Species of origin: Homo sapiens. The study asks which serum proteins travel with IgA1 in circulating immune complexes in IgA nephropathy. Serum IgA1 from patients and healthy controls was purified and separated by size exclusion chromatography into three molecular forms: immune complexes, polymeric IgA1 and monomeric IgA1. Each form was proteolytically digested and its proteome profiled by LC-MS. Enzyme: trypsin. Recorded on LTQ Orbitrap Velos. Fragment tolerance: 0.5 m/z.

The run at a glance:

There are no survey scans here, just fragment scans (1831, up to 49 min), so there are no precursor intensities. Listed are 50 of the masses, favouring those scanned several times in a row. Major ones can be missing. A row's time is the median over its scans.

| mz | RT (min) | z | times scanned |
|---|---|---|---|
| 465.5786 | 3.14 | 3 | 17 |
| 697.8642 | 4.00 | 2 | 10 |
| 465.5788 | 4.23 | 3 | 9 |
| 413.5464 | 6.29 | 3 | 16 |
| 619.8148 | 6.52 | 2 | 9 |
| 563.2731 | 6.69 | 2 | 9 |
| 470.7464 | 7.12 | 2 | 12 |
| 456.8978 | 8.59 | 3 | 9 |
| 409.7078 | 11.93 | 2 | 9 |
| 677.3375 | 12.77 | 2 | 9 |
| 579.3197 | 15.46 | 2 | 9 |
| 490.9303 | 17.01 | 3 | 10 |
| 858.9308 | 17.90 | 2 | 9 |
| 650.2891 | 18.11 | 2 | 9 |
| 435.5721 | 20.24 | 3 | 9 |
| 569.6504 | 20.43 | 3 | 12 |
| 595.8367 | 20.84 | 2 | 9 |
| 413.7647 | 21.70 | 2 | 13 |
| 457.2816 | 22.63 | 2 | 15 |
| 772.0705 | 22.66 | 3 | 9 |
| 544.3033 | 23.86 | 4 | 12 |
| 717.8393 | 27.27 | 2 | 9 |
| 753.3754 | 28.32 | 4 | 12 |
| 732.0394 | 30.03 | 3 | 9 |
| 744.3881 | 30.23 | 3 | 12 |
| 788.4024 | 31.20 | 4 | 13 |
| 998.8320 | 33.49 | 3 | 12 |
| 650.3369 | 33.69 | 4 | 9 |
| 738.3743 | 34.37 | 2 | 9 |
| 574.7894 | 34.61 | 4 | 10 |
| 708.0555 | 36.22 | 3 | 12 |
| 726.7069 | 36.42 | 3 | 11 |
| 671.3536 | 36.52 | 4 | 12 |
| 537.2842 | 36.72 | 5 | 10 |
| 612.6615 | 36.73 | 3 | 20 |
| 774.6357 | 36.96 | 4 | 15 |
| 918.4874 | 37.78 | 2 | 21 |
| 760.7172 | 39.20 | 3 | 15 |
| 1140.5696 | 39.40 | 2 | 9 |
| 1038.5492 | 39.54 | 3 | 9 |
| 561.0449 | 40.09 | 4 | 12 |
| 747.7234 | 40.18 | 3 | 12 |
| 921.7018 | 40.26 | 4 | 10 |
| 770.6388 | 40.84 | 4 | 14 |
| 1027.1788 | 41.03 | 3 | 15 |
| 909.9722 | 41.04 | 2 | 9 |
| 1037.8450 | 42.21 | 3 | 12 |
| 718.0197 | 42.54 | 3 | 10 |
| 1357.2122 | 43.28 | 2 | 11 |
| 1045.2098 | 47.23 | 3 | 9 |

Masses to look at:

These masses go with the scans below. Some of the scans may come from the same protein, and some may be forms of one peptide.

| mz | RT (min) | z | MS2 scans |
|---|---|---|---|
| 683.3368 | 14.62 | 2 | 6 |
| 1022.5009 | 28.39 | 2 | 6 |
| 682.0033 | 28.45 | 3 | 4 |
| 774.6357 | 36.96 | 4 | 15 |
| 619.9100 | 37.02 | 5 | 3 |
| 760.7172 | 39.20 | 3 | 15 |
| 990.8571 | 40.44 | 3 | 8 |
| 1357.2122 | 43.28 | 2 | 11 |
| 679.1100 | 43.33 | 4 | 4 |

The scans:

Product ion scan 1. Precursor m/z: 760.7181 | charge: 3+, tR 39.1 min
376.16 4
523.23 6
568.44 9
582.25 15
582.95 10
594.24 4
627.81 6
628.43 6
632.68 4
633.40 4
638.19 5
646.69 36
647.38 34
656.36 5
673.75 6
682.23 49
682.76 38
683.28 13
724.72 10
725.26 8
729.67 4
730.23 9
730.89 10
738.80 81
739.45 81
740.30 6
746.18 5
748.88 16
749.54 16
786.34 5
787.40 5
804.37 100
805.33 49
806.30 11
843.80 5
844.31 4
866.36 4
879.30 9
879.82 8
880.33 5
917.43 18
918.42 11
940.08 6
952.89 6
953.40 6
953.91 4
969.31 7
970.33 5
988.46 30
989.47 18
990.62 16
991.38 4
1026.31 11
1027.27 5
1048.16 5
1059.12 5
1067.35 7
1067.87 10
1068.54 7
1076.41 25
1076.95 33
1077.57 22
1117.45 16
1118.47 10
Fragment assignments: 376.16 y3, 523.23 y4, 582.25 b11^2, 594.24 y5, 627.81 y11^2, 646.69 b12^2, 656.36 y12^2, 682.23 b13^2, 730.23 b14-NH3^2 or b14-H2O^2, 738.80 b14^2, 786.34 y7-H2O, 804.37 y7, 805.33 y7 iso1, 843.80 b16^2, 866.36 y16^2, 879.30 b17^2, 917.43 y8, 918.42 y8 iso1, 940.08 y17^2, 952.89 b18^2, 969.31 b9, 970.33 b9 iso1, 988.46 y9, 989.47 y9 iso1, 1026.31 b10, 1027.27 b10 iso1, 1076.95 y20^2, 1117.45 y10, 1118.47 y10 iso1
Likeliest peptide: KGDTFSCMVGHEALPLAFTQK, 99%

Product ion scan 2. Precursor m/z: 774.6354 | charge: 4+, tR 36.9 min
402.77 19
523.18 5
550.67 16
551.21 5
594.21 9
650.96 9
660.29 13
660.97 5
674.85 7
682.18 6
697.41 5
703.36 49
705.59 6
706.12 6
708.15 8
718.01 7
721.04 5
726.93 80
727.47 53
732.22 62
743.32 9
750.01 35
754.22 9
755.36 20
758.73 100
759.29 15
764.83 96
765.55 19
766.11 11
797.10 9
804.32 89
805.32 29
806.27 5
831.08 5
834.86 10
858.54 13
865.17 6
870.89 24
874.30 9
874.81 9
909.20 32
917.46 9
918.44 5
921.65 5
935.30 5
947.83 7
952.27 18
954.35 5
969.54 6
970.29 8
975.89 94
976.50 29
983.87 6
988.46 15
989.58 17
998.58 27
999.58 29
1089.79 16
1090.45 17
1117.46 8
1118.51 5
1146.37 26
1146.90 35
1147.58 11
Relative to scan 1, this peptide measures about 815.38 Da heavier. Shared peaks include scan 1's y4, y5, y7, y8, y9 and y10. Shifted by that mass, divided by the ion's charge: that scan's b14^2 to 1146.90 (b21^2 here).
Fragment assignments: 402.77 y7^2, 523.18 y4, 594.21 y5, 674.85 b12^2, 703.36 b19^3, 706.12 y13^2, 764.83 b21^3, 804.32 y7, 805.32 y7 iso1, 831.08 y15^2, 858.54 b24^3, 870.89 y23^3, 874.30 y16^2, 909.20 y24^3, 917.46 y8, 918.44 y8 iso1, 921.65 b17^2, 947.83 y17^2, 952.27 y25^3, 975.89 y26^3, 988.46 y9, 998.58 y18^2, 1090.45 b20^2, 1117.46 y10, 1118.51 y10 iso1, 1146.90 b21^2
Likeliest peptide: VAAEDWKKGDTFSCM[Oxidation]VGHEALPLAFTQK, 98%

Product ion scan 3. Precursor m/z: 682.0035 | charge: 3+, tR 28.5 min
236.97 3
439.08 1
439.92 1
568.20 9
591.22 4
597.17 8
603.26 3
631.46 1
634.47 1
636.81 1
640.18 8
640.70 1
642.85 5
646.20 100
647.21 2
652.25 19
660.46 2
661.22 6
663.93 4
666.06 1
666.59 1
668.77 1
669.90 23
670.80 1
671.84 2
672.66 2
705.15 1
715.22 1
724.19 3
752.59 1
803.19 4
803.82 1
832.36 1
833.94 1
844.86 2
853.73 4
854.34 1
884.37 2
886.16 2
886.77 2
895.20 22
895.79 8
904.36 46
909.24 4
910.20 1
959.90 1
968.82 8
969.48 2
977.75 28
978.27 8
Fragment assignments: 236.97 y2, 568.20 b9^2, 597.17 y6, 724.19 b12^2, 803.19 b14^2, 844.86 b15-H2O^2, 853.73 b15^2, 895.20 b16-H2O^2, 904.36 b16^2, 909.24 y9, 910.20 y9 iso1, 968.82 b17-H2O^2, 977.75 b17^2
Likeliest peptide: YLTWASRQEPSQGTTTFA, 99%

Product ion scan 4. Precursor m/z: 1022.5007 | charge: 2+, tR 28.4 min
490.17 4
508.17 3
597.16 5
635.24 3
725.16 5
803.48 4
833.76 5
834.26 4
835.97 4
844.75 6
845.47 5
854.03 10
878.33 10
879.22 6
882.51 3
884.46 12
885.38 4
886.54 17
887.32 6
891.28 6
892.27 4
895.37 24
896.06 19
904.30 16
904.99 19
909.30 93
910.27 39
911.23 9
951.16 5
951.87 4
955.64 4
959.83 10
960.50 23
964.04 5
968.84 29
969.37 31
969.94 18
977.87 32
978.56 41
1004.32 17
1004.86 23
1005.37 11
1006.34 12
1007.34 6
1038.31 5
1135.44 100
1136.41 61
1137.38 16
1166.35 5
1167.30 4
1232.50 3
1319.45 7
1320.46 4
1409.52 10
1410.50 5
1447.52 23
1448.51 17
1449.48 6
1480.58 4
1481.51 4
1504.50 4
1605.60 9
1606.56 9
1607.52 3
The same neutral mass as scan 3, in a different charge state and at about the same time. The peaks in common include scan 3's b15^2, b16^2, b17^2, y6 and y9.
Fragment assignments: 597.16 y6, 635.24 b5, 725.16 y7, 833.76 y15^2, 854.03 b15^2, 878.33 b7, 879.22 b7 iso1, 884.46 y16^2, 891.28 y9-H2O, 904.30 b16^2, 909.30 y9, 910.27 y9 iso1, 977.87 b17^2, 1006.34 b8, 1007.34 b8 iso1, 1038.31 y10, 1135.44 b9, 1136.41 b9 iso1, 1166.35 y11, 1167.30 y11 iso1, 1232.50 b10, 1319.45 b11, 1320.46 b11 iso1, 1409.52 y13, 1410.50 y13 iso1, 1447.52 b12, 1448.51 b12 iso1, 1480.58 y14, 1481.51 y14 iso1, 1504.50 b13, 1605.60 b14, 1606.56 b14 iso1
Likeliest peptide: YLTWASRQEPSQGTTTFA, 99%

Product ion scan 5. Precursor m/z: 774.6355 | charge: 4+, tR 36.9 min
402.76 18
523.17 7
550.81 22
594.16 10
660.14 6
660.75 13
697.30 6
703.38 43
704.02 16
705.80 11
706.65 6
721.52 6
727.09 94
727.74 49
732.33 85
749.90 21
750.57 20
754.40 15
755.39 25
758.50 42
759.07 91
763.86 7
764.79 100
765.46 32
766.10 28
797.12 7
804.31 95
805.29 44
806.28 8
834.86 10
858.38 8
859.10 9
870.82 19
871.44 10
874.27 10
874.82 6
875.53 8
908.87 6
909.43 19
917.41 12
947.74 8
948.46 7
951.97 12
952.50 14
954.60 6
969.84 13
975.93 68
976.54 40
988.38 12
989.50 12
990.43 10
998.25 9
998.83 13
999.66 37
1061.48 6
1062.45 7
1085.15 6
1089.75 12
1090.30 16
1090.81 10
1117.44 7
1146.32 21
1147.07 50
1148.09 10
The same precursor as scan 2 and at about the same time. The peaks in common include scan 2's y7, y7^2, y8, y9, y10, y18^2, y24^3 and y26^3.
Fragment assignments: 402.76 y7^2, 523.17 y4, 550.81 b10^2, 594.16 y5, 703.38 b19^3, 727.09 b20^3, 764.79 b21^3, 804.31 y7, 805.29 y7 iso1, 874.82 y16^2, 909.43 y24^3, 917.41 y8, 975.93 y26^3, 988.38 y9, 998.83 y18^2, 999.66 y27^3, 1090.30 b20^2, 1117.44 y10
Likeliest peptide: VAAEDWKKGDTFSCM[Oxidation]VGHEALPLAFTQK, 98%

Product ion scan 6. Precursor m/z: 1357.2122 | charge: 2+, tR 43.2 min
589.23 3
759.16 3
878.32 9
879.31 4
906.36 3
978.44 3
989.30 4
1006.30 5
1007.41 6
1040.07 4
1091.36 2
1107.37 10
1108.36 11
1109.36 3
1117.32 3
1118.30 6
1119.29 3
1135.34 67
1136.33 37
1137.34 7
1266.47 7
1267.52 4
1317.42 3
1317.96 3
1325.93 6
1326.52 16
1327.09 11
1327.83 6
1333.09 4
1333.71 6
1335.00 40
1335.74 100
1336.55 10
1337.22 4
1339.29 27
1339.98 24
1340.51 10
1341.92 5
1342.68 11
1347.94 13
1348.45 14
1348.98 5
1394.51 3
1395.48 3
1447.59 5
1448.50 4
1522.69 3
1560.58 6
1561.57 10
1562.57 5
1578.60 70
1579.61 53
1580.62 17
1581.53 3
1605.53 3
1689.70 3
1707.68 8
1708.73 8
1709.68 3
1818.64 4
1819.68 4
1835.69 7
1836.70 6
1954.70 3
Relative to scan 3, the neutral mass is about 669.42 Da heavier. Moved by the same mass: scan 3's y2 to 906.36 (y8 here), y6 to 1266.47 (y12 here), y9 to 1578.60 (y15 here).
Fragment assignments: 589.23 y5, 759.16 y7, 878.32 b7, 879.31 b7 iso1, 906.36 y8, 989.30 b8-NH3, 1006.30 b8, 1007.41 y9, 1040.07 y19^2, 1091.36 y10-NH3, 1107.37 a9, 1108.36 y10, 1109.36 y10 iso1, 1117.32 b9-H2O, 1118.30 b9-NH3, 1119.29 b9-NH3 iso1, 1135.34 b9, 1136.33 b9 iso1, 1266.47 y12, 1267.52 y12 iso1, 1347.94 precursor-H2O^2, 1394.51 y13, 1395.48 y13 iso1, 1447.59 b12, 1448.50 b12 iso1, 1560.58 y15-H2O, 1561.57 y15-NH3, 1562.57 y15-NH3 iso1, 1578.60 y15, 1579.61 y15 iso1, 1605.53 b14, 1707.68 y16, 1708.73 y16 iso1, 1818.64 y17-NH3, 1819.68 y17-NH3 iso1, 1835.69 y17, 1836.70 y17 iso1, 1954.70 b17
Likeliest peptide: YLTWASRQEPSQGTTTFAVTSILR, 90%

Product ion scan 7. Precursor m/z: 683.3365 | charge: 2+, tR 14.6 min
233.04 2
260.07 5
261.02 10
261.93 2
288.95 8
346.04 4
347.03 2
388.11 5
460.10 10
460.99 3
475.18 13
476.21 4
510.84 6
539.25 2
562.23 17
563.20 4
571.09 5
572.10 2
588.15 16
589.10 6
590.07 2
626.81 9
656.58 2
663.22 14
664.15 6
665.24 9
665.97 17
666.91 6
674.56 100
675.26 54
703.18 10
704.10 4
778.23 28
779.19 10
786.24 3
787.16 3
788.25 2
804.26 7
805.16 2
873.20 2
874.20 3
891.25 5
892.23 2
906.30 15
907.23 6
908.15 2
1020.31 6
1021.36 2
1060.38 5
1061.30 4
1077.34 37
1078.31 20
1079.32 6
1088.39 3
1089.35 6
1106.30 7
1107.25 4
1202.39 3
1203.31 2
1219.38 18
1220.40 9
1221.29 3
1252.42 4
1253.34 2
Fragment assignments: 563.20 y5, 571.09 b6-NH3, 572.10 b6-NH3 iso1, 588.15 b6, 589.10 b6 iso1, 674.56 precursor-H2O^2, 675.26 precursor-NH3^2, 778.23 y7, 779.19 y7 iso1, 786.24 b8-NH3, 873.20 b9-NH3, 874.20 y8-H2O, 1202.39 b12-NH3, 1203.31 b12-NH3 iso1, 1219.38 b12, 1220.40 b12 iso1
Likeliest peptide: TGTVDNNTSTDLK, 98%

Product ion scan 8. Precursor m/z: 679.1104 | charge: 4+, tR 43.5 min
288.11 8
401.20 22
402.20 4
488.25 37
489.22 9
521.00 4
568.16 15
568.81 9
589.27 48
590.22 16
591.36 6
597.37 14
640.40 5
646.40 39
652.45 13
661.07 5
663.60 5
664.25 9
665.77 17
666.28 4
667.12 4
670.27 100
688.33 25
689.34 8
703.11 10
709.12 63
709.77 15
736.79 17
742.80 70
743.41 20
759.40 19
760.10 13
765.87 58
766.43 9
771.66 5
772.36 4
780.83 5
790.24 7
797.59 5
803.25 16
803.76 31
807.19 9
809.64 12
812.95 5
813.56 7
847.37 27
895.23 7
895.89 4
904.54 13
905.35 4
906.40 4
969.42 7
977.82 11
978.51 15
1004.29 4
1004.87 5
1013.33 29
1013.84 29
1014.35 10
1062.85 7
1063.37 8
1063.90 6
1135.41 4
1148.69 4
Same neutral mass as scan 6, at another charge and at about the same time. The peaks in common include scan 6's b9, y5 and y7.
Fragment assignments: 288.11 y2, 401.20 y3, 402.20 y3 iso1, 488.25 y4, 489.22 y4 iso1, 568.16 b9^2, 589.27 y5, 590.22 y5 iso1, 688.33 y6, 689.34 y6 iso1, 759.40 y7, 780.83 y15-H2O^2, 803.76 b14^2, 904.54 b16^2, 977.82 b17^2, 1013.84 b18^2, 1063.37 b19^2, 1135.41 b9
Likeliest peptide: YLTWASRQEPSQGTTTFAVTSILR, 90%

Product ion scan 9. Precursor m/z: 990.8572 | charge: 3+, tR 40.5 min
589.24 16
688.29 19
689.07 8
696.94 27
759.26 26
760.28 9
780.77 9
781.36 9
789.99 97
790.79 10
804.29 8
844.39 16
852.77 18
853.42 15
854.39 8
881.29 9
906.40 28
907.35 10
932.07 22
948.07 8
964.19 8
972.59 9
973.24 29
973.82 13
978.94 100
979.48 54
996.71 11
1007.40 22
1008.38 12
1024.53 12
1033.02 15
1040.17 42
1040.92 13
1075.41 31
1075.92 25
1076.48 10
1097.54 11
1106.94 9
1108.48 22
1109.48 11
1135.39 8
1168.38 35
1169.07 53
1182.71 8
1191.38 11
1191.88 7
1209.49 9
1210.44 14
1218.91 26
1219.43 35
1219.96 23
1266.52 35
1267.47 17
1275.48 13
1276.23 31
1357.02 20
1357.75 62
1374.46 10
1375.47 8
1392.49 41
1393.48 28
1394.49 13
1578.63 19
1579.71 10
Against scan 8, the neutral mass is about 257.14 Da heavier. Recurring here: that scan's y5, y6 and y7. Shifted by that mass, divided by the ion's charge: scan 8's b9 to 1392.49 (b11 here), b14^2 to 932.07 (b16^2 here), b16^2 to 1033.02 (b18^2 here).
Fragment assignments: 589.24 y5, 688.29 y6, 759.26 y7, 760.28 y7 iso1, 789.99 y15^2, 804.29 b6-NH3, 852.77 b14^2, 881.29 b15^2, 906.40 y8, 907.35 y8 iso1, 932.07 b16^2, 979.48 b8, 996.71 y18^2, 1007.40 y9, 1008.38 y9 iso1, 1033.02 b18^2, 1040.17 y19^2, 1075.41 y20^2, 1097.54 b19-H2O^2, 1108.48 y10, 1109.48 y10 iso1, 1135.39 b9, 1169.07 y21^2, 1191.38 b21^2, 1209.49 y11, 1219.43 y22^2, 1266.52 y12, 1267.47 y12 iso1, 1275.48 y23^2, 1357.02 y24^2, 1374.46 b11-H2O, 1392.49 b11, 1393.48 b11 iso1, 1578.63 y15, 1579.71 y15 iso1
Likeliest peptide: EKYLTWASRQEPSQGTTTFAVTSILR, 99%

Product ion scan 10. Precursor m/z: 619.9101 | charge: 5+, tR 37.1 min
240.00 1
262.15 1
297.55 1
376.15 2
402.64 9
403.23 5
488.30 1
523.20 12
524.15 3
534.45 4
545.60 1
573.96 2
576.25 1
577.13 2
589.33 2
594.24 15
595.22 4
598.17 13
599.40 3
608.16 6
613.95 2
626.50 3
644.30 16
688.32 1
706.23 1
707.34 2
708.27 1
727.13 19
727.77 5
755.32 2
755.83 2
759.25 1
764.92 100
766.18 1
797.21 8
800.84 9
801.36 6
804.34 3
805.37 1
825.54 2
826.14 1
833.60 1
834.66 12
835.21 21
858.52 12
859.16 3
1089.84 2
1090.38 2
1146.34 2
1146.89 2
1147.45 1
The same neutral mass as scan 5, at another charge and at about the same time. Shared peaks include that scan's b20^3, b21^3, y4, y5, y7 and y7^2.
Fragment assignments: 376.15 y3, 402.64 y7^2, 523.20 y4, 524.15 y4 iso1, 594.24 y5, 595.22 y5 iso1, 644.30 a6, 707.34 y6, 708.27 y6 iso1, 727.13 b20^3, 764.92 b21^3, 804.34 y7, 805.37 y7 iso1, 858.52 b24^3
Likeliest peptide: VAAEDWKKGDTFSCM[Oxidation]VGHEALPLAFTQK, 75%; VAAEDW[Oxidation]KKGDTFSCMVGHEALPLAFTQK, 10%
Positional isomers that this scan does not fully resolve.

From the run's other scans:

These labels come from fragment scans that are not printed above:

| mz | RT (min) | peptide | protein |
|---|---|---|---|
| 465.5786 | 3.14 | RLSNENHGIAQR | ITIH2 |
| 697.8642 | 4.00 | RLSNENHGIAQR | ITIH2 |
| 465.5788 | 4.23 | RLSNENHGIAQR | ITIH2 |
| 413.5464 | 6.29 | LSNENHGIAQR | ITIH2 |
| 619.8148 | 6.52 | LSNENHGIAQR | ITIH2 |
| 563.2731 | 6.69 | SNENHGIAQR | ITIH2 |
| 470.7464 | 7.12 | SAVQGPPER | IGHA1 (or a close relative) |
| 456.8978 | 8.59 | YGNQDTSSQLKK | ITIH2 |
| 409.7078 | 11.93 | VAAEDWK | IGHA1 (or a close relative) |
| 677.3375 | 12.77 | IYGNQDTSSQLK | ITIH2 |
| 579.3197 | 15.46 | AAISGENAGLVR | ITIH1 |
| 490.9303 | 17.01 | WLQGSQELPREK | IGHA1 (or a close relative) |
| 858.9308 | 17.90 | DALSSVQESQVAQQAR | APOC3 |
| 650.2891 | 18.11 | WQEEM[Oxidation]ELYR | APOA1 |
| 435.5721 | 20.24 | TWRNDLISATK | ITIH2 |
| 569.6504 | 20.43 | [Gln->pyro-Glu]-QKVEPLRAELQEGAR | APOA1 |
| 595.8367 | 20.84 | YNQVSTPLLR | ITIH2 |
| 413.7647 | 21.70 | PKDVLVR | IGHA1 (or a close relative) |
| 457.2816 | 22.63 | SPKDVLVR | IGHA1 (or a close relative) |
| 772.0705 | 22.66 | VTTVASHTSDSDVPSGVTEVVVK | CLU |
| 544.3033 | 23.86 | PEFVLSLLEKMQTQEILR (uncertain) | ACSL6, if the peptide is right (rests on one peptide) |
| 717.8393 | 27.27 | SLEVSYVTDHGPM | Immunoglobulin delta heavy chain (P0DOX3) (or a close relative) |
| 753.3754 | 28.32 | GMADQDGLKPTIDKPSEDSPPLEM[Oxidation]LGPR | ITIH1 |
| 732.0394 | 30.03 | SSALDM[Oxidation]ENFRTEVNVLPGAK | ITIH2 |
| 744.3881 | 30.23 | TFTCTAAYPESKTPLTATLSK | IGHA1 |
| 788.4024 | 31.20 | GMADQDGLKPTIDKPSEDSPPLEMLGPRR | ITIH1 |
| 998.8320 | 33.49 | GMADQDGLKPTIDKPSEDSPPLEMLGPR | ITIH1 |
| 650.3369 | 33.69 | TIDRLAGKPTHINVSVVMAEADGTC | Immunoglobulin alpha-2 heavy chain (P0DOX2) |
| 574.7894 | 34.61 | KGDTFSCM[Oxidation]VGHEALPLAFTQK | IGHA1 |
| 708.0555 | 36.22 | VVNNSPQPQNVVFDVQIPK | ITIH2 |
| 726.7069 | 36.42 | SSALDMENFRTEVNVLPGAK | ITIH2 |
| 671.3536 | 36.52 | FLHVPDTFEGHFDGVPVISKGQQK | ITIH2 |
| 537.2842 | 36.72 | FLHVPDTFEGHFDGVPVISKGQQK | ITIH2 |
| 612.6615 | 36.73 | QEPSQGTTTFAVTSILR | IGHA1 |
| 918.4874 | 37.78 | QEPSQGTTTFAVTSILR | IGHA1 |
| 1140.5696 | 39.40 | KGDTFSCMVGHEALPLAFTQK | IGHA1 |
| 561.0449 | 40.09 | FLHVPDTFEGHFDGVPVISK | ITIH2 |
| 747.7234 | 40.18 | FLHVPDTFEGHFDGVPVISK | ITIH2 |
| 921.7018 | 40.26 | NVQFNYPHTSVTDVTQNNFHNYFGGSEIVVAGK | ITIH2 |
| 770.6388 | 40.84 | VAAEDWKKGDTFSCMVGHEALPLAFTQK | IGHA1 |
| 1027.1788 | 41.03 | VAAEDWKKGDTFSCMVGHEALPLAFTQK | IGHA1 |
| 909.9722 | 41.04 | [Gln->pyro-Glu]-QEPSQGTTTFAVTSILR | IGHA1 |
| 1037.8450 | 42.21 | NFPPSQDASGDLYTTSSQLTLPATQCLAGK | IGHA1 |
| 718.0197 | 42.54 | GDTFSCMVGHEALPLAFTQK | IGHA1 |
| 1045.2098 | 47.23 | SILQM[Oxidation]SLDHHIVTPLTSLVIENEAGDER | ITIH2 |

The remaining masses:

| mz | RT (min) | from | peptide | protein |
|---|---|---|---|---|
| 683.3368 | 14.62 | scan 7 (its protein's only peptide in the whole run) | TGTVDNNTSTDLK | C1QTNF3 (rests on one peptide) |
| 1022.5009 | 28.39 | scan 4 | YLTWASRQEPSQGTTTFA | IGHA1 |
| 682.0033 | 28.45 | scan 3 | YLTWASRQEPSQGTTTFA | IGHA1 |
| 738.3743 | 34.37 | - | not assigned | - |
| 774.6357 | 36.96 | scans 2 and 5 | VAAEDWKKGDTFSCM[Oxidation]VGHEALPLAFTQK | IGHA1 |
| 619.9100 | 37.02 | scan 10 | VAAEDWKKGDTFSCM[Oxidation]VGHEALPLAFTQK (site uncertain) | IGHA1 |
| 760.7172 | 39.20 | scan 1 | KGDTFSCMVGHEALPLAFTQK | IGHA1 |
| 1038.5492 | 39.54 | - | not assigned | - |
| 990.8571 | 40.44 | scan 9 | EKYLTWASRQEPSQGTTTFAVTSILR | IGHA1 |
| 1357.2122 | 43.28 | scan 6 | YLTWASRQEPSQGTTTFAVTSILR | IGHA1 |
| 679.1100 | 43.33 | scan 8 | YLTWASRQEPSQGTTTFAVTSILR | IGHA1 |

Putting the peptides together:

- Scans 1, 2, 3, 4, 5, 6, 8, 9 and 10: 5 peptides of Immunoglobulin heavy constant alpha 1 (IGHA1, P01876). These scans cover residues 274-327 of its 398 residues.